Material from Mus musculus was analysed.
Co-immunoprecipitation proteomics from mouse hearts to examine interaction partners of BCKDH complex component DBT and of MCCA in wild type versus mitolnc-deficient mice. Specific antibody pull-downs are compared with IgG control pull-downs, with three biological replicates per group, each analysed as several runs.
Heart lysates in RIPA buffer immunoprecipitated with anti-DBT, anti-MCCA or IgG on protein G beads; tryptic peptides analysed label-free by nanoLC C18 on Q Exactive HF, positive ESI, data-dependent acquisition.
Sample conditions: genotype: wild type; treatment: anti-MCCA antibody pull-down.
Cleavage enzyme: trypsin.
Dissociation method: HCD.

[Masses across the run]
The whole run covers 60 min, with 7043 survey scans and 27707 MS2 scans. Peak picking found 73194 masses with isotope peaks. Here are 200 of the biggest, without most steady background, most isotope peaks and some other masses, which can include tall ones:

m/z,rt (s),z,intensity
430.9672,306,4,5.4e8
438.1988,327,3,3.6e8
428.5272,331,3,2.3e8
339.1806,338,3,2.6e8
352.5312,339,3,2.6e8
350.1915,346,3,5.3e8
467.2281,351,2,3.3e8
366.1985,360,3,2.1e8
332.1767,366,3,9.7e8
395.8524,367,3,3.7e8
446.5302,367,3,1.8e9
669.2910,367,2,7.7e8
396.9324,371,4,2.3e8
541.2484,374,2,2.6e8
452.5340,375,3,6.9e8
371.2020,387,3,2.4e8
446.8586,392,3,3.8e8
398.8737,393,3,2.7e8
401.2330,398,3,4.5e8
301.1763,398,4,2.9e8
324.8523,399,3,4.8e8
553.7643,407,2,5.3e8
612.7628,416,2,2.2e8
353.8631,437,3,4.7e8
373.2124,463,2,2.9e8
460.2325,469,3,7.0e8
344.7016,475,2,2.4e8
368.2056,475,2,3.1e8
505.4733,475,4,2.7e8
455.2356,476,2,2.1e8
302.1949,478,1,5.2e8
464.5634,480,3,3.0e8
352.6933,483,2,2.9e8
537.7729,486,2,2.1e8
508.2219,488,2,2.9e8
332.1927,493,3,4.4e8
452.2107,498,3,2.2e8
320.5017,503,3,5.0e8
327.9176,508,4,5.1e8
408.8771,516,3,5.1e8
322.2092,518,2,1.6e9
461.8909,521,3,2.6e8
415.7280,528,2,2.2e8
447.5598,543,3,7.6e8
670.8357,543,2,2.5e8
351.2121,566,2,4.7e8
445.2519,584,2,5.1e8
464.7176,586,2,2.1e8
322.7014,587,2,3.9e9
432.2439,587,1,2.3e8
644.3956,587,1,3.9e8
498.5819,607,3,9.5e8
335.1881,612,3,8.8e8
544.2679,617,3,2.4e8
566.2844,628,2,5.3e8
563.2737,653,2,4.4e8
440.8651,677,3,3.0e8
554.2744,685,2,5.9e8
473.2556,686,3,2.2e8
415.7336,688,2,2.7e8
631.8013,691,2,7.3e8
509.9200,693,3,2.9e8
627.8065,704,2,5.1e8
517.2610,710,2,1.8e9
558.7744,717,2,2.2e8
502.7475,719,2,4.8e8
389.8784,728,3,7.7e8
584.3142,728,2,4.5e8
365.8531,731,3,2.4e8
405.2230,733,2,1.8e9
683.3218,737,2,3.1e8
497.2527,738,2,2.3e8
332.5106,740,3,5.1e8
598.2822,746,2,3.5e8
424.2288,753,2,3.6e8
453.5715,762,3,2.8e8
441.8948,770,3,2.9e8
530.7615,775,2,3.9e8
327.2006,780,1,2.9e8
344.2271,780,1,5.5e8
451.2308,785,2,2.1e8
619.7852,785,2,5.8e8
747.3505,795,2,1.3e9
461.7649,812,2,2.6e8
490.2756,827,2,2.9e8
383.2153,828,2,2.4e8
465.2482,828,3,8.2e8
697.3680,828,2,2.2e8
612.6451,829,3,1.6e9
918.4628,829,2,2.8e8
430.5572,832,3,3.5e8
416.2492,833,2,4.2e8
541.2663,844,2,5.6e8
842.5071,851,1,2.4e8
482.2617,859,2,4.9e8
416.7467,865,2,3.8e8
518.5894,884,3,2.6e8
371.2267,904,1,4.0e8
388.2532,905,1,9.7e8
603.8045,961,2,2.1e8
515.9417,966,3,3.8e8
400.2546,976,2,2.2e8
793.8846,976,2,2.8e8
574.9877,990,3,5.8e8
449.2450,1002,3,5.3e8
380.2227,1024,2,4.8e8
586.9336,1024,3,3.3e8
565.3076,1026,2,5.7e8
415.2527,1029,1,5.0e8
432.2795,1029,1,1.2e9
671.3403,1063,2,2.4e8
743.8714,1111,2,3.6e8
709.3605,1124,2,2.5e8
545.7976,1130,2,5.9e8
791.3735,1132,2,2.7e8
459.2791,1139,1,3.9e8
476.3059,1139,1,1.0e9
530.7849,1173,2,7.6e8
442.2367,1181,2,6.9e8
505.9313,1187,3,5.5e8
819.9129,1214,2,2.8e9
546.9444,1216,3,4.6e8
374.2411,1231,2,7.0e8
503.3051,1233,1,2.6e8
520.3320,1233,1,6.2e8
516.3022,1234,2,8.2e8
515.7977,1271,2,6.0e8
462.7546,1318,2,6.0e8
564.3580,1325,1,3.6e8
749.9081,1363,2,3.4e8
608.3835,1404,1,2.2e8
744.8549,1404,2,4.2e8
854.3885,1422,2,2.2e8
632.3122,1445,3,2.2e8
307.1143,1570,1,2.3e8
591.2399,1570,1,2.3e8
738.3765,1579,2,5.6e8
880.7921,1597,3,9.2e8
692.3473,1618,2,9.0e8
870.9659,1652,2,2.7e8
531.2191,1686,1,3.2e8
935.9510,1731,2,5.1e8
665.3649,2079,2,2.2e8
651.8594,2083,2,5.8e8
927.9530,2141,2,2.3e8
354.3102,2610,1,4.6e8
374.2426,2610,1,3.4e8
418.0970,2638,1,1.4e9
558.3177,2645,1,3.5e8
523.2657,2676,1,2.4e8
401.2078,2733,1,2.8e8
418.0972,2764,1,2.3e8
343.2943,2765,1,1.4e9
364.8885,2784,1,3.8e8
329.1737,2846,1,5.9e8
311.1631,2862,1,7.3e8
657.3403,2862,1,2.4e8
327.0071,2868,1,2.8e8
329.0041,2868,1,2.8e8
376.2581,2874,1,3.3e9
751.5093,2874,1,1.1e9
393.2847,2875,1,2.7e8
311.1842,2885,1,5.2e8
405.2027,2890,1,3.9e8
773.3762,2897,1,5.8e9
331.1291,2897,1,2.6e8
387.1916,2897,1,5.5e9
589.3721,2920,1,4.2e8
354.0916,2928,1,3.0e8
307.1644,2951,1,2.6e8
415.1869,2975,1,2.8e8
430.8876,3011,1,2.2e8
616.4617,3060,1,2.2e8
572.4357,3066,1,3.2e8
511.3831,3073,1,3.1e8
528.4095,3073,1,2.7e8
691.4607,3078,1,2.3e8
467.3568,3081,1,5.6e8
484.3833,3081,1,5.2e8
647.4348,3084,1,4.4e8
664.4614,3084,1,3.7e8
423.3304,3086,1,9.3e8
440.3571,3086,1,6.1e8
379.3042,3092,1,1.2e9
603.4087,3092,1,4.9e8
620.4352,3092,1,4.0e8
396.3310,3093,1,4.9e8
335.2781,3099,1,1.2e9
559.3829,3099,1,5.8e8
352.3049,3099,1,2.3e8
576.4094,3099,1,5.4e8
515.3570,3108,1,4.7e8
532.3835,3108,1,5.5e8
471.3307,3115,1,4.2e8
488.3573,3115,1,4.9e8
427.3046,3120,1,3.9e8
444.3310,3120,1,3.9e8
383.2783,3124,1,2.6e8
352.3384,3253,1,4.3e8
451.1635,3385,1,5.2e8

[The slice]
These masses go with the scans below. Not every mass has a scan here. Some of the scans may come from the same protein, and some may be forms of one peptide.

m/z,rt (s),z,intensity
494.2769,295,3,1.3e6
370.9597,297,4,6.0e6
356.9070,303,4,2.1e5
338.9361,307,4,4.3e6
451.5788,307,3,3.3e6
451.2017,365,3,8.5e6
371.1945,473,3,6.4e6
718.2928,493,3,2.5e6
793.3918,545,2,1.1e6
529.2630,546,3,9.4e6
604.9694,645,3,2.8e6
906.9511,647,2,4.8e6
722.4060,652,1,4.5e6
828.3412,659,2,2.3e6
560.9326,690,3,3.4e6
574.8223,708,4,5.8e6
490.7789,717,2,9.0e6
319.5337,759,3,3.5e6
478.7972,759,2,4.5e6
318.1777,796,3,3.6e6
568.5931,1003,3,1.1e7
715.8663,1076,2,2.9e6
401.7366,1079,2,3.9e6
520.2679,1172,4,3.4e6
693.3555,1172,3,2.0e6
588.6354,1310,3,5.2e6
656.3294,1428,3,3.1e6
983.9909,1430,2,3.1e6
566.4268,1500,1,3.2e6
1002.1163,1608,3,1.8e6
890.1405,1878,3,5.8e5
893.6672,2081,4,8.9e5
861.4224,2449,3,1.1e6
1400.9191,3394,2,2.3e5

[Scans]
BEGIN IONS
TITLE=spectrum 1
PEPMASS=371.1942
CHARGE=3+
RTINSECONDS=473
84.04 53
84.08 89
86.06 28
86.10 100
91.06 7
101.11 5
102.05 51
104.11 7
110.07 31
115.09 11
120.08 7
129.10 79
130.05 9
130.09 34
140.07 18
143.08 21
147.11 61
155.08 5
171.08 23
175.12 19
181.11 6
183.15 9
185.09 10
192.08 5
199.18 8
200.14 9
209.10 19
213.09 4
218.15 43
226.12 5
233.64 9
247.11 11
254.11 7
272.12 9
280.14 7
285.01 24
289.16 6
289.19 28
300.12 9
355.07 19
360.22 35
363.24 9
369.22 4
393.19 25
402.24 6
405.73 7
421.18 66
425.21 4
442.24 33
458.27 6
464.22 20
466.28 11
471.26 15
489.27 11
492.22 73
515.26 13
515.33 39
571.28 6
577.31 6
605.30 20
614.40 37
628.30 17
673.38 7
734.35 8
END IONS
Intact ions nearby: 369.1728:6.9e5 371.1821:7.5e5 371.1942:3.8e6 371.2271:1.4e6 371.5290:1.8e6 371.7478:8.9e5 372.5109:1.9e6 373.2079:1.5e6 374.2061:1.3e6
Explained peaks: {"147.11": "y1", "218.15": "y2", "289.19": "y3", "360.22": "y4", "489.27": "y5", "673.38": "y7", "405.73": "y8++", "129.10": "y1-H2O", "130.09": "y1-NH3", "200.14": "y2-H2O", "471.26": "y5-H2O", "213.09": "b2-H2O", "421.18": "b4-H2O", "492.22": "b5-H2O", "605.30": "b6-H2O", "734.35": "b7-H2O", "102.05": "a1", "115.09": "AA-CO internal", "143.08": "AA internal", "181.11": "AH-CO internal", "209.10": "AH internal", "254.11": "EAA-H2O internal", "272.12": "EAA internal", "280.14": "AHA internal", "84.04": "imm. E-H2O", "84.08": "imm. K-NH3", "86.10": "imm. L/I", "101.11": "imm. K", "110.07": "imm. H"}
Hits:
#1 ETAHALEAAAK (confidence 99%)

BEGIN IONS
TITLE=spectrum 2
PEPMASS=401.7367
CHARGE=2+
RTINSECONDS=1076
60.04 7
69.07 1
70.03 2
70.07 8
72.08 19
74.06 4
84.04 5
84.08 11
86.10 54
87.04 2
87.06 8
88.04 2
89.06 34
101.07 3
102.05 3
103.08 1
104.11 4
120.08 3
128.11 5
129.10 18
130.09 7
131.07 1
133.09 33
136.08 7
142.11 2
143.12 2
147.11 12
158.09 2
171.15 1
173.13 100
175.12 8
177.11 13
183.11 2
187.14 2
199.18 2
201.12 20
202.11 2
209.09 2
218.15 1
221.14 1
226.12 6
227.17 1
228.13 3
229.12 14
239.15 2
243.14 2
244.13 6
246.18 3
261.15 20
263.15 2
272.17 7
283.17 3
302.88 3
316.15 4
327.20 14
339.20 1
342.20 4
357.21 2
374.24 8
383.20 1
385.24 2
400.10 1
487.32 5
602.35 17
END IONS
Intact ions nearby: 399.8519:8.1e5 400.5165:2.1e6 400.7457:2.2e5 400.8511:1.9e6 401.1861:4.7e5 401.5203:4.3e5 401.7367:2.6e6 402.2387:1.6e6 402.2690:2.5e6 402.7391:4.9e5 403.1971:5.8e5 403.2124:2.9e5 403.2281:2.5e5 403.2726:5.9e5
Explained peaks: {"147.11": "y1", "261.15": "y2", "374.24": "y3", "487.32": "y4", "602.35": "y5", "201.12": "b2", "316.15": "b3", "129.10": "y1-H2O", "130.09": "y1-NH3", "243.14": "y2-H2O", "244.13": "y2-NH3", "357.21": "y3-NH3", "183.11": "b2-H2O", "60.04": "a1", "173.13": "a2", "199.18": "LL-CO internal", "227.17": "LL internal", "228.13": "LN internal", "229.12": "LD internal", "342.20": "LDL internal", "84.08": "imm. K-NH3", "86.10": "imm. L/I", "87.06": "imm. N", "88.04": "imm. D"}
Hits:
#1 SLDLLNK (confidence 99%)

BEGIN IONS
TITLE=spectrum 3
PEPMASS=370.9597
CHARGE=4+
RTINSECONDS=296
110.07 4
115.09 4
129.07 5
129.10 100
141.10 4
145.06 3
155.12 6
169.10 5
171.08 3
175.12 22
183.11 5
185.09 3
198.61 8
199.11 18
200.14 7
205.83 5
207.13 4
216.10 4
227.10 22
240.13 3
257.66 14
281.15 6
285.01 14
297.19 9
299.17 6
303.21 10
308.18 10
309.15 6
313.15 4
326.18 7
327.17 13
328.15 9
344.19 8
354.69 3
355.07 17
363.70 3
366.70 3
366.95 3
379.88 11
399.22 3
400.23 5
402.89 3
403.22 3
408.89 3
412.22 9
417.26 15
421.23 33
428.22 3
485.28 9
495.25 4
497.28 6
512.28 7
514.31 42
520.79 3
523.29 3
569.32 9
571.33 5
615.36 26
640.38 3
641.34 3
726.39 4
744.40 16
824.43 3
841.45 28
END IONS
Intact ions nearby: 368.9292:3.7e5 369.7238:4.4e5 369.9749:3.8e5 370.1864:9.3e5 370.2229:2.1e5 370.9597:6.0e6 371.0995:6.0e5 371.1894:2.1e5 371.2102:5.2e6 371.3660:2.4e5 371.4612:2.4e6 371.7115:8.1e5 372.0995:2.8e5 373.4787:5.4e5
Explained peaks: {"175.12": "y1", "303.21": "y2", "417.26": "y3", "514.31": "y4", "257.66": "y4++", "615.36": "y5", "308.18": "y5++", "744.40": "y6", "841.45": "y7", "421.23": "y7++", "281.15": "y7+++", "485.28": "y8++", "520.79": "y9++", "569.32": "y10++", "379.88": "y10+++", "408.89": "y11+++", "641.34": "y12++", "200.14": "b2", "344.19": "b4", "512.28": "b6", "640.38": "b7", "400.23": "y3-NH3", "497.28": "y4-NH3", "299.17": "y5-H2O++", "726.39": "y6-H2O", "363.70": "y6-H2O++", "824.43": "y7-NH3", "412.22": "y7-H2O++", "183.11": "b2-NH3", "240.13": "b3-NH3", "326.18": "b4-H2O", "327.17": "b4-NH3", "495.25": "b6-NH3", "366.70": "p-NH3++++", "129.07": "AG internal", "141.10": "PA-CO internal", "145.06": "GS internal", "169.10": "PA internal", "185.09": "SP internal", "199.11": "TP internal", "216.10": "AGS internal", "227.10": "PE internal", "297.19": "PAK internal", "313.15": "TPN internal", "328.15": "PET internal", "523.29": "PAKPE internal", "366.95": "p-NH3++++ iso1"}
Hits:
#1 KAGSPAKPETPNKR (confidence 99%)

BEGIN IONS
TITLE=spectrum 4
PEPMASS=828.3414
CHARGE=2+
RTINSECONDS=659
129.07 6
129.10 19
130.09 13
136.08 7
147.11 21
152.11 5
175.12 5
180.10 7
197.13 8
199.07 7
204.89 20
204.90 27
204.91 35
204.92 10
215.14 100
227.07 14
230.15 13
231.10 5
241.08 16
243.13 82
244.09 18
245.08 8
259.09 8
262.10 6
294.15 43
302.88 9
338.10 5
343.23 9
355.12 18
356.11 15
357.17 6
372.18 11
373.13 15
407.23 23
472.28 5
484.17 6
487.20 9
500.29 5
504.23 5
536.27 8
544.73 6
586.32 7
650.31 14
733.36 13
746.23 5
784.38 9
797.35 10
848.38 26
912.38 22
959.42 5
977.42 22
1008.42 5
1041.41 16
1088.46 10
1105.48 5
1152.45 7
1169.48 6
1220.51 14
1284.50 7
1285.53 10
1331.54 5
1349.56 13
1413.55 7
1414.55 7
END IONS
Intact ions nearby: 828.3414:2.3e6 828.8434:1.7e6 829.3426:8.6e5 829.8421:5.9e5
Explained peaks: {"147.11": "y1", "294.15": "y2", "407.23": "y3", "536.27": "y4", "650.31": "y5", "797.35": "y6", "912.38": "y7", "1041.41": "y8", "1169.48": "y9", "1284.50": "y10", "1413.55": "y11", "243.13": "b2", "372.18": "b3", "487.20": "b4", "129.10": "y1-H2O", "130.09": "y1-NH3", "230.15": "y2-CH4SO", "343.23": "y3-CH4SO", "472.28": "y4-CH4SO", "586.32": "y5-CH4SO", "733.36": "y6-CH4SO", "848.38": "y7-CH4SO", "977.42": "y8-CH4SO", "1105.48": "y9-CH4SO", "1152.45": "y9-NH3", "1220.51": "y10-CH4SO", "215.14": "a2", "227.07": "ED-H2O internal", "231.10": "EE-CO internal", "241.08": "EE-H2O internal", "244.09": "DQ internal", "245.08": "ED internal", "259.09": "EE internal", "355.12": "EDQ-H2O internal", "357.17": "NEL internal", "373.13": "EDQ internal", "1414.55": "y11 iso1"}
Hits:
#1 LEEDQEDM[Oxidation]NELM[Oxidation]K (confidence 99%)

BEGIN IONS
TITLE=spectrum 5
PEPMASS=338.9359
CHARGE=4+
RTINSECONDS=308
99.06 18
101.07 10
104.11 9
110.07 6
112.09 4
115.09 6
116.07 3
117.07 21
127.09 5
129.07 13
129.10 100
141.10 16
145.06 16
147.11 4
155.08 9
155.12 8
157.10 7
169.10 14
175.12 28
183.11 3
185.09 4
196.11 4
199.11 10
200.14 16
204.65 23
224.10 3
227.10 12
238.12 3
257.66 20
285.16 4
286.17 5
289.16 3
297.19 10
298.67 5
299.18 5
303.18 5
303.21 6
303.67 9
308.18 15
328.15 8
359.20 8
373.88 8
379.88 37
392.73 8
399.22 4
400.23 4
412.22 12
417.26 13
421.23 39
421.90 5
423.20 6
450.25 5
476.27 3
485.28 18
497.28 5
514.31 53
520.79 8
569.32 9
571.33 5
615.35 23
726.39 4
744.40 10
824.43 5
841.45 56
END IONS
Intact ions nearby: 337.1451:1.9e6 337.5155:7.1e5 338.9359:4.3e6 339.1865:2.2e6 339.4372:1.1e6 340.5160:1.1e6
Relative to scan 3, the neutral mass is about 128.10 Da lighter. The peaks in common include scan 3's y5++, y6, y7, y7++, y8++, y9++, y10++ and y10+++.
Explained peaks: {"175.12": "y1", "303.21": "y2", "417.26": "y3", "514.31": "y4", "257.66": "y4++", "615.35": "y5", "308.18": "y5++", "744.40": "y6", "841.45": "y7", "421.23": "y7++", "485.28": "y8++", "520.79": "y9++", "569.32": "y10++", "379.88": "y10+++", "285.16": "y10++++", "129.07": "b2", "400.23": "y3-NH3", "497.28": "y4-NH3", "299.18": "y5-H2O++", "726.39": "y6-H2O", "824.43": "y7-NH3", "412.22": "y7-H2O++", "476.27": "y8-H2O++", "101.07": "a2", "117.07": "GS-CO internal", "141.10": "PA-CO internal", "145.06": "GS internal", "157.10": "SP-CO internal", "169.10": "PA internal", "185.09": "SP internal", "199.11": "TP internal", "200.14": "AK internal", "227.10": "PE internal", "297.19": "PAK internal", "328.15": "PET internal", "112.09": "imm. R-NH3"}
Hits:
#1 AGSPAKPETPNKR (confidence 99%)

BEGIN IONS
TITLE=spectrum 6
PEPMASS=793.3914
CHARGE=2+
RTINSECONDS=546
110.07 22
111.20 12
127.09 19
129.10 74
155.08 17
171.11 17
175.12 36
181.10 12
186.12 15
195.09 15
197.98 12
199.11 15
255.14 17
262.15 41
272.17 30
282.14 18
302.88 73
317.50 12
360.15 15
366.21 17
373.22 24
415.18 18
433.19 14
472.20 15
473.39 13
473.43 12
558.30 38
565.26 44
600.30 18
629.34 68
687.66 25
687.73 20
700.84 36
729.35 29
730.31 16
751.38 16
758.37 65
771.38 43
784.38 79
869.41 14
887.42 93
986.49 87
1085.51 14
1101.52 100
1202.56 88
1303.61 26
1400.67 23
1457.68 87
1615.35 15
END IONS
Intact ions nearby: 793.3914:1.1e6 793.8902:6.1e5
Explained peaks: {"175.12": "y1", "272.17": "y2", "373.22": "y3", "558.30": "y5", "629.34": "y6", "758.37": "y7", "887.42": "y8", "986.49": "y9", "1101.52": "y10", "1202.56": "y11", "1303.61": "y12", "1400.67": "y13", "700.84": "y13++", "1457.68": "y14", "729.35": "y14++", "186.12": "b2", "600.30": "b6", "1085.51": "b11", "255.14": "y2-NH3", "869.41": "y8-H2O", "366.21": "b4-H2O", "784.38": "p-H2O++", "127.09": "GP-CO internal", "155.08": "GP internal", "171.11": "PT-CO internal", "181.10": "PT-H2O internal", "199.11": "PT internal", "415.18": "PTTD internal"}
Hits:
#1 KGPTTDVEEAGQTPR (confidence 99%)

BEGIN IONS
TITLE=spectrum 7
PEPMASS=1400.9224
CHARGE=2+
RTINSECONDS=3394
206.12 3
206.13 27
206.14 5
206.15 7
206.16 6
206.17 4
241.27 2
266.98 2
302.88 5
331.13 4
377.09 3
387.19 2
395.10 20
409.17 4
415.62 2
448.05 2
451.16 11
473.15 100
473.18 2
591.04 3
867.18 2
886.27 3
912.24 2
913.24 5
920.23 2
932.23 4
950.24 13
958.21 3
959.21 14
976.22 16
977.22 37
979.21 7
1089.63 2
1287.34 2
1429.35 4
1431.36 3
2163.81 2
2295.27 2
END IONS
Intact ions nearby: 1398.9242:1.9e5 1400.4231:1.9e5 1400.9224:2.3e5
Explained peaks: no ion series assigned
Hits: unassigned

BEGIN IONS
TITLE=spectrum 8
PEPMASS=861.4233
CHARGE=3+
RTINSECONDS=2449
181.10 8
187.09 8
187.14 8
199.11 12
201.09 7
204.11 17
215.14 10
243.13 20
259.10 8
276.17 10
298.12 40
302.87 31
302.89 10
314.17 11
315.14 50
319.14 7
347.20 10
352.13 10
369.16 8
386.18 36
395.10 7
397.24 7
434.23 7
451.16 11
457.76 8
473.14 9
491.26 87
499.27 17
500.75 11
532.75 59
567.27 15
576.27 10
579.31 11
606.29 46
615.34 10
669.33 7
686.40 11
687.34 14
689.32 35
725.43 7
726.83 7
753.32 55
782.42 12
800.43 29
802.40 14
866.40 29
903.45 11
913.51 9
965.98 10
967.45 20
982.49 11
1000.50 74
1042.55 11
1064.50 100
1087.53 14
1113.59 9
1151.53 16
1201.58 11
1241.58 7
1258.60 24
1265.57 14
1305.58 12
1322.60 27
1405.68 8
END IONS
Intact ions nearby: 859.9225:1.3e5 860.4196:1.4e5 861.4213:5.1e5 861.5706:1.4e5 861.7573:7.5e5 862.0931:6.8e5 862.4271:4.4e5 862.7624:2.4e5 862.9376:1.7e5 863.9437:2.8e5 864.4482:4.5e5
Explained peaks: {"276.17": "y2", "347.20": "y3", "434.23": "y4", "491.26": "y5", "606.29": "y6", "753.32": "y7", "866.40": "y8", "967.45": "y9", "1064.50": "y10", "532.75": "y10++", "1151.53": "y11", "576.27": "y11++", "1265.57": "y12", "1322.60": "y13", "315.14": "b2", "386.18": "b3", "499.27": "b4", "687.34": "b6", "800.43": "b7", "913.51": "b8", "1042.55": "b9", "1113.59": "b10", "689.32": "y7-CH4SO", "802.40": "y8-CH4SO", "903.45": "y9-CH4SO", "1000.50": "y10-CH4SO", "500.75": "y10-CH4SO++", "1087.53": "y11-CH4SO", "567.27": "y11-H2O++", "1201.58": "y12-CH4SO", "1258.60": "y13-CH4SO", "1305.58": "y13-NH3", "726.83": "y14-NH3++", "298.12": "b2-NH3", "369.16": "b3-NH3", "669.33": "b6-H2O", "782.42": "b7-H2O", "181.10": "PT-H2O internal", "187.14": "TL-CO internal", "199.11": "PT internal", "201.09": "EA internal", "215.14": "TL internal", "243.13": "LE internal", "259.10": "GNS internal", "314.17": "LEA internal", "319.14": "FGN internal"}
Hits:
#1 WQALSTLLEAFGNSPTIM[Oxidation]N[Deamidated]GSATR (confidence 99%)

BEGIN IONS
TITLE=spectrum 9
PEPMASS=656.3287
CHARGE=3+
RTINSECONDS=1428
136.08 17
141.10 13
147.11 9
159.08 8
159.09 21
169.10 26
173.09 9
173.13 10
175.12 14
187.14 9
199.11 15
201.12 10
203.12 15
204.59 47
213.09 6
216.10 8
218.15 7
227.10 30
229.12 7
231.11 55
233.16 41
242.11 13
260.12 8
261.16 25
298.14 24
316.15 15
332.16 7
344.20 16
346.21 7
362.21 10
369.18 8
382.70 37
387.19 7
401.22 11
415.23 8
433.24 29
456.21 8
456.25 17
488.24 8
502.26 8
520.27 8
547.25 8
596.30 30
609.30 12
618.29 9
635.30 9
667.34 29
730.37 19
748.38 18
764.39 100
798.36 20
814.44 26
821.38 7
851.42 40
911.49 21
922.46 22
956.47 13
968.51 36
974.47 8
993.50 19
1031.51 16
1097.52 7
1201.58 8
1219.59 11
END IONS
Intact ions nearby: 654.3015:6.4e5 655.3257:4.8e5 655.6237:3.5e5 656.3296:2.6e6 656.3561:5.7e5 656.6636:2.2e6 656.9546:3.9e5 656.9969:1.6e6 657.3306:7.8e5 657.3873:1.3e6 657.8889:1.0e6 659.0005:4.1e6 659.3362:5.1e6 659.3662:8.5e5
Explained peaks: {"147.11": "y1", "218.15": "y2", "346.21": "y3", "596.30": "y5", "667.34": "y6", "764.39": "y7", "382.70": "y7++", "851.42": "y8", "922.46": "y9", "993.50": "y10", "1219.59": "y12", "261.16": "b2", "362.21": "b3", "433.24": "b4", "520.27": "b5", "748.38": "b7", "974.47": "b9", "201.12": "y2-NH3", "1201.58": "y12-H2O", "344.20": "b3-H2O", "415.23": "b4-H2O", "502.26": "b5-H2O", "730.37": "b7-H2O", "956.47": "b9-H2O", "233.16": "a2", "141.10": "PA-CO internal", "159.08": "AS internal", "169.10": "PA internal", "173.09": "TA internal", "199.11": "PE-CO internal", "213.09": "DP internal", "216.10": "SQ internal", "227.10": "PE internal", "229.12": "LD internal", "242.11": "TAS-H2O internal", "260.12": "TAS internal", "298.14": "PEA internal", "316.15": "SLD internal", "332.16": "PAY internal", "369.18": "PEAA internal", "387.19": "ASLD internal", "456.21": "PEAAS internal", "547.25": "PAYSQ internal", "618.29": "PAYSQA internal", "136.08": "imm. Y"}
Hits:
#1 IFTASLDPEAASPAYSQAK (confidence 99%)

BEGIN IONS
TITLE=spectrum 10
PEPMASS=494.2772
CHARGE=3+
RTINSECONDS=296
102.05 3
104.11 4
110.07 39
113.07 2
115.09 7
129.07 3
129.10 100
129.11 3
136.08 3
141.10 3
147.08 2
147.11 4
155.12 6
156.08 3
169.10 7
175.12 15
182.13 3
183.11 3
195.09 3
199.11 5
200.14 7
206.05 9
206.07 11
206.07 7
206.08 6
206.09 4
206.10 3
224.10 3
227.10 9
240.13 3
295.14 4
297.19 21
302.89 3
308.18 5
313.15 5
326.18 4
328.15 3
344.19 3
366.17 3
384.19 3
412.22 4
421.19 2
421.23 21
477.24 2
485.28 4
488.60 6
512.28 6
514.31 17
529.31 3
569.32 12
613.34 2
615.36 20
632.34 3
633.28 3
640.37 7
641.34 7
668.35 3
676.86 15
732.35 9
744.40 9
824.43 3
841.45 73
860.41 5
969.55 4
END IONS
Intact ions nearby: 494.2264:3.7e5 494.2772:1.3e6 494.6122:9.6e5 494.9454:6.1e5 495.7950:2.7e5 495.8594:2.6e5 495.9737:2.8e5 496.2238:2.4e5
The same neutral mass as scan 3, at another charge and at about the same time. Shared peaks include scan 3's y5, y5++, y6, y7, y7++, y8++, y10++ and y12++.
Explained peaks: {"175.12": "y1", "514.31": "y4", "615.36": "y5", "308.18": "y5++", "744.40": "y6", "841.45": "y7", "421.23": "y7++", "969.55": "y8", "485.28": "y8++", "569.32": "y10++", "641.34": "y12++", "676.86": "y13++", "200.14": "b2", "344.19": "b4", "512.28": "b6", "640.37": "b7", "824.43": "y7-NH3", "412.22": "y7-H2O++", "632.34": "y12-H2O++", "668.35": "y13-NH3++", "182.13": "b2-H2O", "183.11": "b2-NH3", "240.13": "b3-NH3", "326.18": "b4-H2O", "488.60": "p-NH3+++", "129.07": "AG internal", "141.10": "PA-CO internal", "169.10": "PA internal", "199.11": "TP internal", "227.10": "PE internal", "295.14": "TPN-H2O internal", "297.19": "PAK internal", "313.15": "TPN internal", "328.15": "PET internal", "102.05": "imm. E"}
Hits:
#1 KAGSPAKPETPNKR (confidence 99%)

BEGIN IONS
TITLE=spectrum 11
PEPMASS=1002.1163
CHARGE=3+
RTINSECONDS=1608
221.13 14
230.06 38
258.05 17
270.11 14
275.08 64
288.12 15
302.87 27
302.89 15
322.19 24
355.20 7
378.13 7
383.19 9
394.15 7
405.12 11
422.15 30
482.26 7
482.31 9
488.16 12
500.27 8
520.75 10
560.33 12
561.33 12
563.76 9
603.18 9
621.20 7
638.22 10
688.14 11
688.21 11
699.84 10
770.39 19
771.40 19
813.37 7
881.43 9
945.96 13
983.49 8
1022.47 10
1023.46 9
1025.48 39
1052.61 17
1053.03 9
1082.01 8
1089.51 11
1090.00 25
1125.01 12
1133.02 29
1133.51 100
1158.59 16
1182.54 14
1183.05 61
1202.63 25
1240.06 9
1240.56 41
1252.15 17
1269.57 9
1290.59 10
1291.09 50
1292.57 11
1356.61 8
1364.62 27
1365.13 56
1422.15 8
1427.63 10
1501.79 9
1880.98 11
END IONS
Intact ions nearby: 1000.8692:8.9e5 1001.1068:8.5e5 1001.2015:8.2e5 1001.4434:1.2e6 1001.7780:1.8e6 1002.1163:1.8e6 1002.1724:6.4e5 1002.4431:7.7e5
Explained peaks: no ion series assigned
Hits: no reliable match

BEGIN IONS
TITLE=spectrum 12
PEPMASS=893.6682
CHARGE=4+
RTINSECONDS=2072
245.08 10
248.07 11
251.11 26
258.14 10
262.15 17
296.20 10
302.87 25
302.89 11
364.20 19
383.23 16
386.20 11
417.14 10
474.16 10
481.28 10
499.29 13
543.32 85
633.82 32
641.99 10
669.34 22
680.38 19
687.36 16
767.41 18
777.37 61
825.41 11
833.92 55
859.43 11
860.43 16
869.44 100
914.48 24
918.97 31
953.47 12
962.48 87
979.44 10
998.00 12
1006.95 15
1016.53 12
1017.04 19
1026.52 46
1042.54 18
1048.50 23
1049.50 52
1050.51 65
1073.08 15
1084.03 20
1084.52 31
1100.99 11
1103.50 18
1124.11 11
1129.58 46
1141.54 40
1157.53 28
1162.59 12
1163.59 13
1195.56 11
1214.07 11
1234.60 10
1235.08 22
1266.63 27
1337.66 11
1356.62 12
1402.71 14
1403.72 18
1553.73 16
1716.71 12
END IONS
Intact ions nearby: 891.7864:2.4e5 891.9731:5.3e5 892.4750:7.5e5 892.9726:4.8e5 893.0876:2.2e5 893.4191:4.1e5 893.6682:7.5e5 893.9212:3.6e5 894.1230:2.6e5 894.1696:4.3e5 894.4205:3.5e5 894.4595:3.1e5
Explained peaks: {"543.32": "y5", "680.38": "y6", "767.41": "y7", "914.48": "y8", "1042.54": "y9", "1129.58": "y10", "1266.63": "y11", "633.82": "y11++", "1337.66": "y12", "669.34": "y12++", "1553.73": "y14", "777.37": "y14++", "833.92": "y15++", "869.44": "y16++", "918.97": "y17++", "962.48": "y18++", "641.99": "y18+++", "998.00": "y19++", "1026.52": "y20++", "1084.03": "y21++", "1141.54": "y22++", "1234.60": "y23++", "1356.62": "y25++", "499.29": "b5", "859.43": "b8", "1103.50": "b10", "825.41": "y15-NH3++", "860.43": "y16-H2O++", "953.47": "y18-H2O++", "296.20": "b3-H2O", "481.28": "b5-H2O", "1716.71": "b16-H2O", "245.08": "DE internal", "248.07": "SC[Carbamidomethyl] internal", "258.14": "SLG internal", "386.20": "SLGQ internal", "417.14": "WDD internal", "474.16": "WDDG internal", "1084.52": "y21++ iso1"}
Hits:
#1 LSLGQSC[Carbamidomethyl]LDEWDDGASVALSEAHSQFSHPSLAR with an M+1 precursor (confidence 99%)

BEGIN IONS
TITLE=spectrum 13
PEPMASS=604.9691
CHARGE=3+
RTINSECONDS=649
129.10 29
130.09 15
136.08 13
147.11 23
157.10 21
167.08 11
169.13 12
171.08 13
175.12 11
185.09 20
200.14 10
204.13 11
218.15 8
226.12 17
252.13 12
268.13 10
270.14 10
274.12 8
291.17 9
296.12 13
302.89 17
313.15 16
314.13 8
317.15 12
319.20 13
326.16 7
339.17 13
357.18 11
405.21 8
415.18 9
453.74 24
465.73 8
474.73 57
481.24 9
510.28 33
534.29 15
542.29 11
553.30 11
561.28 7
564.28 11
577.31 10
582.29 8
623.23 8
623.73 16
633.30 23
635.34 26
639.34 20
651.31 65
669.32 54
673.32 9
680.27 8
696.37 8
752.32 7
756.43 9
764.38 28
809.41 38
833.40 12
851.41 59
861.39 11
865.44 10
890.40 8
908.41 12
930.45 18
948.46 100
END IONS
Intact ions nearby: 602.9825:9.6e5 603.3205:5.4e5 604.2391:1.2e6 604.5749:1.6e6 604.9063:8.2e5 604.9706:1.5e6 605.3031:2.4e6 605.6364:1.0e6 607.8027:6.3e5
Explained peaks: {"147.11": "y1", "218.15": "y2", "319.20": "y3", "534.29": "y5", "635.34": "y6", "764.38": "y7", "851.41": "y8", "948.46": "y9", "474.73": "y9++", "185.09": "b2", "313.15": "b3", "481.24": "b5", "582.29": "b6", "669.32": "b7", "865.44": "b9", "129.10": "y1-H2O", "130.09": "y1-NH3", "200.14": "y2-H2O", "833.40": "y8-H2O", "930.45": "y9-H2O", "465.73": "y9-H2O++", "167.08": "b2-H2O", "296.12": "b3-NH3", "564.28": "b6-H2O", "651.31": "b7-H2O", "157.10": "a2", "226.12": "PQ internal", "252.13": "PAT-H2O internal", "270.14": "PAT internal", "314.13": "PSE internal", "357.18": "PATS internal", "415.18": "PSET internal", "553.30": "PATSPV internal"}
Hits:
#1 SPQPATSPVPSETSQTAK (confidence 99%)

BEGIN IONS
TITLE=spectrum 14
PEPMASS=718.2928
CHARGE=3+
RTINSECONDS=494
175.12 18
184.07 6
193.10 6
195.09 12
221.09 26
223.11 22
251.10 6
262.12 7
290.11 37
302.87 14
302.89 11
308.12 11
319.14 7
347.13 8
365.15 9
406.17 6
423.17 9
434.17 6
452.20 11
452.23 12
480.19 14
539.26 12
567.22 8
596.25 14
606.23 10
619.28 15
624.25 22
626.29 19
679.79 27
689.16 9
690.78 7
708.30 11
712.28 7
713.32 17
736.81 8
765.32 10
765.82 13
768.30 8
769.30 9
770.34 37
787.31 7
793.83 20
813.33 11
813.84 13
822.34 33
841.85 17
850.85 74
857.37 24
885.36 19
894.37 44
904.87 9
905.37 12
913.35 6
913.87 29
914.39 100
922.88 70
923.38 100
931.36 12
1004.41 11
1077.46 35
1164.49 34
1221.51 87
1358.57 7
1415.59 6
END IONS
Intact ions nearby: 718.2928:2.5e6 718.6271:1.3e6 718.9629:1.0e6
Explained peaks: no ion series assigned
Hits: unknown

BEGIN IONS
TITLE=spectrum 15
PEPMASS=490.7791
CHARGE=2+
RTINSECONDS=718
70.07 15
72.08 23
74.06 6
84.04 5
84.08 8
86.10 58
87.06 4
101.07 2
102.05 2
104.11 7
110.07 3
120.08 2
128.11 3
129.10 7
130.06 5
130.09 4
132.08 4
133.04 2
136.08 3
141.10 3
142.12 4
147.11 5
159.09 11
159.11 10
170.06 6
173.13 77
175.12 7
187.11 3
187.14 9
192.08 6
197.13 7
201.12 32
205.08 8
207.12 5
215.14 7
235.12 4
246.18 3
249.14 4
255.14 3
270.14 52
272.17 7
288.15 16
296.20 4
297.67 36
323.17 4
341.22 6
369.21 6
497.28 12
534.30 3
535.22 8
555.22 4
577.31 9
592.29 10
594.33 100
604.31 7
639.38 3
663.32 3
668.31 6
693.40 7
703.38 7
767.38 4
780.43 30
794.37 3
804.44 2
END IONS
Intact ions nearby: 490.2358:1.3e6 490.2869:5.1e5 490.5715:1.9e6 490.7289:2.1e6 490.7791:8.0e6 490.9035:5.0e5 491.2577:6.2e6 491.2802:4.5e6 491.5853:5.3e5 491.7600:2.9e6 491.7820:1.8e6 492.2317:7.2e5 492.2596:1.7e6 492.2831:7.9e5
Explained peaks: {"175.12": "y1", "272.17": "y2", "497.28": "y4", "249.14": "y4++", "594.33": "y5", "297.67": "y5++", "693.40": "y6", "780.43": "y7", "201.12": "b2", "288.15": "b3", "255.14": "y2-NH3", "577.31": "y5-NH3", "270.14": "b3-H2O", "369.21": "b4-H2O", "173.13": "a2", "159.11": "SV-CO internal", "187.11": "SV internal", "197.13": "VP internal", "323.17": "PPQ internal", "70.07": "imm. P", "72.08": "imm. V", "84.04": "imm. Q-NH3", "86.10": "imm. L/I", "101.07": "imm. Q"}
Hits:
#1 SLSVPPQPR (confidence 99%)

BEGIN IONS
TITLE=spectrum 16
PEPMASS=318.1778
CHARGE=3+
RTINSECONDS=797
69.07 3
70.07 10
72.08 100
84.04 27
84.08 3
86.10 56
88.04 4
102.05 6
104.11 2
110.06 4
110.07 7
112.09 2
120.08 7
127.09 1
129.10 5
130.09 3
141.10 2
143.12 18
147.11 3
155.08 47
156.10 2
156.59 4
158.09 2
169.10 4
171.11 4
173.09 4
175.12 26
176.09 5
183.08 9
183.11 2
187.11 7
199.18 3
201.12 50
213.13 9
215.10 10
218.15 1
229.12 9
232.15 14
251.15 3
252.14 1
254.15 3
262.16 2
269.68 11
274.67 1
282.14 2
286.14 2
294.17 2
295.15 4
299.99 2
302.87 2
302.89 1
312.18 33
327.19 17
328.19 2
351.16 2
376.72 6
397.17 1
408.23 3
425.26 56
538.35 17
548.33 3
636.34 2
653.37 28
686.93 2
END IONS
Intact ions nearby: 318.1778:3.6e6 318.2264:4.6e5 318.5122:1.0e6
Explained peaks: {"175.12": "y1", "312.18": "y2", "156.59": "y2++", "425.26": "y3", "213.13": "y3++", "538.35": "y4", "269.68": "y4++", "653.37": "y5", "327.19": "y5++", "376.72": "y6++", "158.09": "y1-NH3", "294.17": "y2-H2O", "295.15": "y2-NH3", "408.23": "y3-NH3", "636.34": "y5-NH3", "183.08": "b2-H2O", "282.14": "b3-H2O", "397.17": "b4-H2O", "102.05": "a1", "173.09": "a2", "143.12": "AV-CO internal", "171.11": "AV internal", "187.11": "VD-CO internal", "201.12": "DI-CO internal", "215.10": "VD internal", "229.12": "DI internal", "251.15": "LH internal", "286.14": "AVD internal", "328.19": "VDI internal", "72.08": "imm. V", "84.04": "imm. E-H2O", "86.10": "imm. L/I", "88.04": "imm. D", "110.07": "imm. H", "112.09": "imm. R-NH3"}
Hits:
#1 EAVDILHR (confidence 99%)

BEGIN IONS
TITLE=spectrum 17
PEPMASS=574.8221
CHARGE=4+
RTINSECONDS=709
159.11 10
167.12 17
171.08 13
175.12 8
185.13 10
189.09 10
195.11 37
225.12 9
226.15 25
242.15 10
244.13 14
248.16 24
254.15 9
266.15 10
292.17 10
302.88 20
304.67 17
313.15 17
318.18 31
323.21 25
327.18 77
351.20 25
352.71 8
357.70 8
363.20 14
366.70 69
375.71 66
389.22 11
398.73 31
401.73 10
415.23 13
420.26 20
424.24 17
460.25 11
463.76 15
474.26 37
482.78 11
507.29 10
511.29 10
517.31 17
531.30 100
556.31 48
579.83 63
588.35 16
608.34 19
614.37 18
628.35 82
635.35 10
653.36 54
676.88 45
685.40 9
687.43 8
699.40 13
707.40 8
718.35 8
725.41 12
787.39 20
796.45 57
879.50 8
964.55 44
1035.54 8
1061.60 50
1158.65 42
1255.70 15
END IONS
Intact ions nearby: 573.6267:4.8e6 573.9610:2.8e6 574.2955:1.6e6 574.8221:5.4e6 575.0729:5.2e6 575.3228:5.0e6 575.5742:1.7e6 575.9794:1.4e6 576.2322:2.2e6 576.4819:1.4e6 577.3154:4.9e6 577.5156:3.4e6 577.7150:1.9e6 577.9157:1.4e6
Explained peaks: {"248.16": "y2", "474.26": "y4", "699.40": "y6", "796.45": "y7", "398.73": "y7++", "964.55": "y9", "482.78": "y9++", "1061.60": "y10", "531.30": "y10++", "1158.65": "y11", "579.83": "y11++", "1255.70": "y12", "628.35": "y12++", "676.88": "y13++", "725.41": "y14++", "244.13": "b3", "556.31": "b6", "653.36": "b7", "327.18": "b7++", "375.71": "b8++", "424.24": "b9++", "608.34": "b19+++", "313.15": "b4-H2O", "635.35": "b7-H2O", "318.18": "b7-H2O++", "366.70": "b8-H2O++", "415.23": "b9-H2O++", "463.76": "b10-H2O++", "167.12": "PP-CO internal", "171.08": "TS-H2O internal", "189.09": "TS internal", "195.11": "PP internal", "226.15": "PK internal", "266.15": "PPA internal", "292.17": "PPP internal", "323.21": "PKP internal", "363.20": "PPPA internal", "389.22": "PPPP internal", "420.26": "PKPP internal", "460.25": "PPPPA internal", "517.31": "PKPPP internal", "588.35": "PPAPPK internal", "614.37": "PKPPPP internal"}
Hits:
#1 AATSPKPPPPPPPPPAPPKPETK (confidence 99%)

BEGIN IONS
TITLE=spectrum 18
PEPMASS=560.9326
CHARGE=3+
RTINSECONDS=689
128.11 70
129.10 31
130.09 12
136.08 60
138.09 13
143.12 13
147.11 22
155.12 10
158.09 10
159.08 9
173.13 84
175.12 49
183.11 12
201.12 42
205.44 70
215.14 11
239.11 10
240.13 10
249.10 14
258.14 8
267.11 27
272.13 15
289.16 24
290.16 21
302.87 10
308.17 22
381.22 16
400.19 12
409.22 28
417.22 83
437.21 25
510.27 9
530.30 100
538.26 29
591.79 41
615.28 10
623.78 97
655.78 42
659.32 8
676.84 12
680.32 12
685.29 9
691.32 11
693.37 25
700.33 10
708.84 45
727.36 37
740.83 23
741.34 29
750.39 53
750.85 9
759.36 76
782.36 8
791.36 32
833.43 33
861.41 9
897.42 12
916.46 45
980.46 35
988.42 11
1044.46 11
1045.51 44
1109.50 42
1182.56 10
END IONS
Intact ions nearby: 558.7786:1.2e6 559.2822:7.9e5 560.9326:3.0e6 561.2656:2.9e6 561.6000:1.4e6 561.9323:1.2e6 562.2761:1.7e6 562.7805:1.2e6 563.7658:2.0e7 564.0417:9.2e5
Explained peaks: {"175.12": "y1", "289.16": "y2", "417.22": "y3", "530.30": "y4", "693.37": "y5", "750.39": "y6", "897.42": "y7", "1044.46": "y8", "655.78": "y10++", "740.83": "y12++", "791.36": "y13++", "201.12": "b2", "258.14": "b3", "988.42": "b9", "158.09": "y1-NH3", "272.13": "y2-NH3", "400.19": "y3-NH3", "833.43": "y7-CH4SO", "980.46": "y8-CH4SO", "1109.50": "y9-CH4SO", "708.84": "y12-CH4SO++", "759.36": "y13-CH4SO++", "782.36": "y13-H2O++", "183.11": "b2-H2O", "240.13": "b3-H2O", "623.78": "b11-H2O++", "173.13": "a2", "159.08": "TG internal", "239.11": "HE-CO internal", "249.10": "HE-H2O internal", "267.11": "HE internal", "308.17": "GIH internal", "409.22": "TGIH internal", "437.21": "GIHE internal", "136.08": "imm. Y", "741.34": "y12++ iso1"}
Hits:
#1 VTGIHEM[Oxidation]M[Oxidation]GYIQNR (confidence 99%)

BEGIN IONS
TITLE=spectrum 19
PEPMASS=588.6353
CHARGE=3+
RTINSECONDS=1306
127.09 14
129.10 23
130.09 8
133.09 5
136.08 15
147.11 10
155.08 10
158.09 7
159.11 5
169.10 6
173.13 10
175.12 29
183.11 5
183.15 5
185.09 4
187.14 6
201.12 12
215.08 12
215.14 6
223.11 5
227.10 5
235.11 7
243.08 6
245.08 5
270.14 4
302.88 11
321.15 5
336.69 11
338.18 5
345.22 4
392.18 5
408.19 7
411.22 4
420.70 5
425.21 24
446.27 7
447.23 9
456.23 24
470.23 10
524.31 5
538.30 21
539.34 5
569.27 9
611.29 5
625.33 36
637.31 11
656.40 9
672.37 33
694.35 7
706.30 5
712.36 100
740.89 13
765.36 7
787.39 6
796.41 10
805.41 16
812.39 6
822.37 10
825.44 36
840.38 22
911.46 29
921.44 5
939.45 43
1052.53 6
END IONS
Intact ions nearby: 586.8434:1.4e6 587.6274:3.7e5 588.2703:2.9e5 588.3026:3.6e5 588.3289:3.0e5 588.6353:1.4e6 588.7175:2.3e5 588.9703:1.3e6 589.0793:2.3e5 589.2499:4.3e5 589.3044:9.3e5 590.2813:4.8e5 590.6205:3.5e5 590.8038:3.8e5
Explained peaks: {"175.12": "y1", "338.18": "y2", "425.21": "y3", "538.30": "y4", "625.33": "y5", "712.36": "y6", "825.44": "y7", "740.89": "y13++", "805.41": "y14++", "155.08": "b2", "569.27": "b5", "840.38": "b8", "420.70": "b8++", "939.45": "b9", "470.23": "b9++", "1052.53": "b10", "158.09": "y1-NH3", "321.15": "y2-NH3", "408.19": "y3-NH3", "694.35": "y6-H2O", "796.41": "y14-H2O++", "822.37": "b8-H2O", "921.44": "b9-H2O", "127.09": "a2", "812.39": "a8", "911.46": "a9", "173.13": "LS-CO internal", "183.11": "LS-H2O internal", "185.09": "PS internal", "201.12": "LS internal", "227.10": "PE internal", "136.08": "imm. Y"}
Hits:
#1 GPEERPSSVLSSLSYR (confidence 99%)

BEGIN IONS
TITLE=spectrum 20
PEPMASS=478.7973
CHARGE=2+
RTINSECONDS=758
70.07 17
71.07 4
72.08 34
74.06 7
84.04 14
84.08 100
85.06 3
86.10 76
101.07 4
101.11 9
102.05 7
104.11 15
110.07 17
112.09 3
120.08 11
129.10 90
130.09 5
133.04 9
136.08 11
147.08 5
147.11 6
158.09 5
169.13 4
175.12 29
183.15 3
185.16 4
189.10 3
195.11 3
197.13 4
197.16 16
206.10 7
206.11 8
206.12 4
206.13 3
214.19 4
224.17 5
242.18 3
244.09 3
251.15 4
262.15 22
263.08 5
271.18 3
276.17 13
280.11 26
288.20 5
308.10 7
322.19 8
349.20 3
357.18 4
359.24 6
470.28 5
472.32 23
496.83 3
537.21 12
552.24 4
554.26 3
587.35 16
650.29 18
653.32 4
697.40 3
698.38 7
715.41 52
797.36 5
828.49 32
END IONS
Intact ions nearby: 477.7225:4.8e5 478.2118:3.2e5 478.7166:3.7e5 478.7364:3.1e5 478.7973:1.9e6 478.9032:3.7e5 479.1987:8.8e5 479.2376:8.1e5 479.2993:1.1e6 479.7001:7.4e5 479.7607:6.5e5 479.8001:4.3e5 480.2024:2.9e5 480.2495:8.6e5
Explained peaks: {"175.12": "y1", "288.20": "y2", "359.24": "y3", "472.32": "y4", "587.35": "y5", "715.41": "y6", "828.49": "y7", "242.18": "b2", "158.09": "y1-NH3", "271.18": "y2-NH3", "697.40": "y6-H2O", "698.38": "y6-NH3", "349.20": "y6-H2O++", "224.17": "b2-H2O", "101.11": "a1", "214.19": "a2", "470.28": "p-NH3++", "357.18": "IQD internal", "84.04": "imm. Q-NH3", "84.08": "imm. K-NH3", "86.10": "imm. L/I", "101.07": "imm. Q", "112.09": "imm. R-NH3"}
Hits:
#1 KIQDLAIR (confidence 99%)

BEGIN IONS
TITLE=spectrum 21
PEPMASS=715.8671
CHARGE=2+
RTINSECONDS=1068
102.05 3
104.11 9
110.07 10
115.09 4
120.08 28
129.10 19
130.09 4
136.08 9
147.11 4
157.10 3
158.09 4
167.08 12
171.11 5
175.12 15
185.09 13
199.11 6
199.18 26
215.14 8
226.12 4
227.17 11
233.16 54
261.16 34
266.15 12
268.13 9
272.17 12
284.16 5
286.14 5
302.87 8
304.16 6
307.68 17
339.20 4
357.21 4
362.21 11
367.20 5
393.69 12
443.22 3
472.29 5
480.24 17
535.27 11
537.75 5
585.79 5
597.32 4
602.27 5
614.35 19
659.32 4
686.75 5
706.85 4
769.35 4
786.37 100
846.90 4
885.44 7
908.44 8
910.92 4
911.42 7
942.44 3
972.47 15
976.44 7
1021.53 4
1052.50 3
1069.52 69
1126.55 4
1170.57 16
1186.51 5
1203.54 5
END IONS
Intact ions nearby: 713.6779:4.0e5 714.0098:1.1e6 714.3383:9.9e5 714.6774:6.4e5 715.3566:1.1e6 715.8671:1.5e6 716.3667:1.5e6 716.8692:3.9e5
Explained peaks: {"175.12": "y1", "304.16": "y2", "786.37": "y6", "393.69": "y6++", "885.44": "y7", "443.22": "y7++", "972.47": "y8", "1069.52": "y9", "535.27": "y9++", "1170.57": "y10", "585.79": "y10++", "261.16": "b2", "362.21": "b3", "158.09": "y1-NH3", "769.35": "y6-NH3", "1052.50": "y9-NH3", "233.16": "a2", "157.10": "PS-CO internal", "167.08": "PS-H2O internal", "171.11": "TP-CO internal", "185.09": "PS internal", "199.11": "TP internal", "215.14": "IT internal", "226.12": "PQ internal", "266.15": "PSV-H2O internal", "268.13": "TPS-H2O internal", "284.16": "PSV internal", "286.14": "TPS internal", "102.05": "imm. E", "120.08": "imm. F"}
Hits:
#1 FITPSVPQQEER (confidence 99%)

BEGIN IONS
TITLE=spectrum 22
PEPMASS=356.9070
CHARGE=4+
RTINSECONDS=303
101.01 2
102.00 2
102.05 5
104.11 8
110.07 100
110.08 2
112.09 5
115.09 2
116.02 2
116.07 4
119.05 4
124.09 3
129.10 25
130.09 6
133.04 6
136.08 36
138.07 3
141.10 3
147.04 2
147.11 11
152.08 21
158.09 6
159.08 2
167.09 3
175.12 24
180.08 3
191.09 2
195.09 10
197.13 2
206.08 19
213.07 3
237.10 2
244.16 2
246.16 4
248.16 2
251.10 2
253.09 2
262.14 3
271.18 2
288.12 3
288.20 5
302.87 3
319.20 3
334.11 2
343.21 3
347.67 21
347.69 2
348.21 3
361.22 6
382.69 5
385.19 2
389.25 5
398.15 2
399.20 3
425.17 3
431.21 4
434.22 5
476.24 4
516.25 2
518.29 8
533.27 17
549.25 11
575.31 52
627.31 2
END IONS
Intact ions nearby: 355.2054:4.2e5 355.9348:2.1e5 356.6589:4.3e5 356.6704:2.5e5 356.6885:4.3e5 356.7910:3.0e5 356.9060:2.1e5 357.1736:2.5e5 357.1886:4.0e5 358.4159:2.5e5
Explained peaks: {"147.11": "y1", "262.14": "y2", "399.20": "y3", "627.31": "y5", "382.69": "y6++", "431.21": "y7++", "129.10": "y1-H2O", "130.09": "y1-NH3", "398.15": "b4-H2O", "133.04": "a1", "102.05": "imm. E", "110.07": "imm. H"}
Hits:
#1 C[Carbamidomethyl]PASM[Oxidation]PHEVHDK with an M+1 precursor (confidence 75%)

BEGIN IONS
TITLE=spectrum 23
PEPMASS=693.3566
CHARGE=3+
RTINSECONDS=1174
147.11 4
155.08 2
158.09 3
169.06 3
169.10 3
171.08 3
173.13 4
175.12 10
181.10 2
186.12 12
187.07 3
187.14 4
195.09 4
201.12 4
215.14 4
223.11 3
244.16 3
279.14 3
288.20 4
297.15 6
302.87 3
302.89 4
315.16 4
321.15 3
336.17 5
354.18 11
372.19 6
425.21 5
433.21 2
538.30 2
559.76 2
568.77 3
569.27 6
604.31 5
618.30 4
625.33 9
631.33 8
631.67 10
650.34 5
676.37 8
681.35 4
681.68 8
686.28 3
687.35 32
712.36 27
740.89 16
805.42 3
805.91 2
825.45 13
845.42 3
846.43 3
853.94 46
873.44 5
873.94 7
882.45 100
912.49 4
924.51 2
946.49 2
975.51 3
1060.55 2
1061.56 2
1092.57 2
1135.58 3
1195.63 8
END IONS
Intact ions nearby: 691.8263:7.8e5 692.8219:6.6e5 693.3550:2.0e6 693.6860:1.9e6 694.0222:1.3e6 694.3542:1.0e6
Against scan 19, the neutral mass is about 314.16 Da heavier. The peaks in common include scan 19's y1, y3, y4, y5, y6, y7 and y13++.
Explained peaks: {"175.12": "y1", "425.21": "y3", "538.30": "y4", "625.33": "y5", "712.36": "y6", "825.45": "y7", "924.51": "y8", "1195.63": "y11", "676.37": "y12++", "740.89": "y13++", "853.94": "y15++", "882.45": "y16++", "946.49": "y17++", "631.33": "y17+++", "650.34": "y18+++", "187.07": "b2", "315.16": "b3", "372.19": "b4", "158.09": "y1-NH3", "321.15": "y2-NH3", "845.42": "y15-NH3++", "873.44": "y16-H2O++", "873.94": "y16-NH3++", "169.06": "b2-H2O", "297.15": "b3-H2O", "354.18": "b4-H2O", "433.21": "b8-H2O++", "568.77": "b11-H2O++", "618.30": "b12-H2O++", "687.35": "p-H2O+++", "155.08": "GP internal", "173.13": "LS-CO internal", "186.12": "GK internal", "201.12": "LS internal", "631.67": "y17+++ iso1"}
Hits:
#1 EGKGPEERPSSVLSSLSYR (confidence 99%)

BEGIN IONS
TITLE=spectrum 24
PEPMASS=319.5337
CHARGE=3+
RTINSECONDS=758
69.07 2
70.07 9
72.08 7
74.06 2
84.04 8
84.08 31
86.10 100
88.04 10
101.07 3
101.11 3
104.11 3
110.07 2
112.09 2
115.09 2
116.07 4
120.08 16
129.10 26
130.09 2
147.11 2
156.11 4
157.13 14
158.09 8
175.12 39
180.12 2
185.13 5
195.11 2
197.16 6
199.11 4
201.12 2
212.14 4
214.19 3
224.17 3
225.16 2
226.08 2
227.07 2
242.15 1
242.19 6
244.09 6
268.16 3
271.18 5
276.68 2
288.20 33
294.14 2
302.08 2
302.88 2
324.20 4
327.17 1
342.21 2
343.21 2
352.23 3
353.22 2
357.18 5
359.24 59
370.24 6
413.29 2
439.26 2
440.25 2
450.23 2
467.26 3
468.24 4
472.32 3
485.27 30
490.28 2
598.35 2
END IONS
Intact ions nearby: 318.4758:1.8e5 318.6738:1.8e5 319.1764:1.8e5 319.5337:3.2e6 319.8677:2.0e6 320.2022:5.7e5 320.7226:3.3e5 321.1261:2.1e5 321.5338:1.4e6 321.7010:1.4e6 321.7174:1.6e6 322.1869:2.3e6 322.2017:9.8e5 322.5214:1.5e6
The same neutral mass as scan 20, in a different charge state and at about the same time. Shared peaks include that scan's b2, y1, y2, y3 and y4.
Explained peaks: {"175.12": "y1", "288.20": "y2", "359.24": "y3", "180.12": "y3++", "472.32": "y4", "242.19": "b2", "370.24": "b3", "485.27": "b4", "598.35": "b5", "158.09": "y1-NH3", "271.18": "y2-NH3", "342.21": "y3-NH3", "224.17": "b2-H2O", "225.16": "b2-NH3", "352.23": "b3-H2O", "353.22": "b3-NH3", "467.26": "b4-H2O", "468.24": "b4-NH3", "101.11": "a1", "214.19": "a2", "157.13": "LA-CO internal", "185.13": "LA internal", "242.15": "IQ internal", "244.09": "QD internal", "357.18": "IQD internal", "84.04": "imm. Q-NH3", "84.08": "imm. K-NH3", "86.10": "imm. L/I", "88.04": "imm. D", "101.07": "imm. Q", "112.09": "imm. R-NH3"}
Hits:
#1 KIQDLAIR (confidence 99%)

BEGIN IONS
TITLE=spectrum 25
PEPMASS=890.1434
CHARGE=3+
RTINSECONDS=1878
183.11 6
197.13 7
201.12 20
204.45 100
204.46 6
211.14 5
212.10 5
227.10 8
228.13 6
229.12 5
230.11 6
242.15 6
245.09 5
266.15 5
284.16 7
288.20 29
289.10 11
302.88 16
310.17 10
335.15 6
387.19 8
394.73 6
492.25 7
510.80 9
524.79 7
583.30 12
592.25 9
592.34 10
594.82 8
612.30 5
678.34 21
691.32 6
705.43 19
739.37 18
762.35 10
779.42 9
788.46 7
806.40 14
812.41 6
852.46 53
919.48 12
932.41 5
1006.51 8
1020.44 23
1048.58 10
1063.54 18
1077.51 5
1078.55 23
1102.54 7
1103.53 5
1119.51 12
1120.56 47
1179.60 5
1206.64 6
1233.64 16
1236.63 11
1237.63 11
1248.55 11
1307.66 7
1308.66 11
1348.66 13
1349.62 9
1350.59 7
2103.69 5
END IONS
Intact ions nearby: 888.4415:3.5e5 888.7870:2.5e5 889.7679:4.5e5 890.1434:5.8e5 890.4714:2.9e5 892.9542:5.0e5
Explained peaks: {"288.20": "y2", "678.34": "y6", "806.40": "y7", "919.48": "y8", "1006.51": "y9", "1063.54": "y10", "1120.56": "y11", "1233.64": "y12", "1348.66": "y13", "592.34": "b5", "705.43": "b6", "852.46": "b7", "1048.58": "b9", "524.79": "b9++", "1206.64": "b11", "1102.54": "y11-H2O", "1103.53": "y11-NH3", "788.46": "b7-CH4SO", "594.82": "b11-H2O++", "228.13": "LGG internal", "266.15": "PVS-H2O internal", "284.16": "PVS internal", "387.19": "SALD internal", "583.30": "PVSALD internal"}
Hits:
#1 LLHEVLM[Oxidation]PVSALDLGGSLQSTSDLR with an M+1 precursor (confidence 99%)

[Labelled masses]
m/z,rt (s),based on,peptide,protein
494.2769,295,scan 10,KAGSPAKPETPNKR,Myo18a
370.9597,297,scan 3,KAGSPAKPETPNKR,Myo18a
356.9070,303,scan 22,C[Carbamidomethyl]PASM[Oxidation]PHEVHDK with an M+1 precursor (uncertain),"Ccdc141, if the peptide is right"
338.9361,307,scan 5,AGSPAKPETPNKR,Myo18a
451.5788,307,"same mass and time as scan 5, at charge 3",AGSPAKPETPNKR,Myo18a
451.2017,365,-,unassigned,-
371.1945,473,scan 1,ETAHALEAAAK,Ccdc141
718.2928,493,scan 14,unassigned,-
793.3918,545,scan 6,KGPTTDVEEAGQTPR,Myo18a
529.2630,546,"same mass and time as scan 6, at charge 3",KGPTTDVEEAGQTPR,Myo18a
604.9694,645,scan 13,SPQPATSPVPSETSQTAK,Myo18a
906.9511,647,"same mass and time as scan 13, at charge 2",SPQPATSPVPSETSQTAK,Myo18a
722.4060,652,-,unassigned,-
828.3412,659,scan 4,LEEDQEDM[Oxidation]NELM[Oxidation]K,Myo18a
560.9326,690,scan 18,VTGIHEM[Oxidation]M[Oxidation]GYIQNR,Ccdc141
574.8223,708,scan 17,AATSPKPPPPPPPPPAPPKPETK,Myo18a
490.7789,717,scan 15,SLSVPPQPR,Myo18a
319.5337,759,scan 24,KIQDLAIR,Myo18a
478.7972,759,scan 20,KIQDLAIR,Myo18a
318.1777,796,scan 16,EAVDILHR,Ccdc141
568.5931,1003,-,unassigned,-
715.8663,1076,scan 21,FITPSVPQQEER,Ccdc141
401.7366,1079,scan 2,SLDLLNK,Ccdc141
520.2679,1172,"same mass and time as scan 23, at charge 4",EGKGPEERPSSVLSSLSYR,Myo18a
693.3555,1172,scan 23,EGKGPEERPSSVLSSLSYR,Myo18a
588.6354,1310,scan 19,GPEERPSSVLSSLSYR,Myo18a
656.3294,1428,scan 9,IFTASLDPEAASPAYSQAK,Myo18a
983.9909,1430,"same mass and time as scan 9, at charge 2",IFTASLDPEAASPAYSQAK,Myo18a
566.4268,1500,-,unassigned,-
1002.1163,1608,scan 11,unassigned,-
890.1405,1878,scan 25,LLHEVLM[Oxidation]PVSALDLGGSLQSTSDLR with an M+1 precursor,Ccdc141
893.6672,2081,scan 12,LSLGQSC[Carbamidomethyl]LDEWDDGASVALSEAHSQFSHPSLAR with an M+1 precursor,Myo18a
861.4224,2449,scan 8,WQALSTLLEAFGNSPTIM[Oxidation]N[Deamidated]GSATR,Myo18a
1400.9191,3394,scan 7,unassigned,-

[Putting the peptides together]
- Scans 1, 2, 16, 18, 21 and 25: 6 peptides of Coiled-coil domain-containing protein 141 (Ccdc141, E9Q8Q6). These scans cover residues 181-187, 425-438, 510-520, 700-724, 1046-1053 and 1058-1069 of its 1531 residues. Scan 22 may belong here too.
- Scans 3, 4, 5, 6, 8, 9, 10, 12, 13, 15, 17, 19, 20, 23 and 24: 13 peptides of Unconventional myosin-XVIIIa (Myo18a, A0A4Y5WWJ7). These scans cover residues 47-64, 138-160, 220-233, 292-310, 507-530, 1179-1186, 1715-1727, 1983-2001, 2155-2196 and 2368-2382 of its 2409 residues.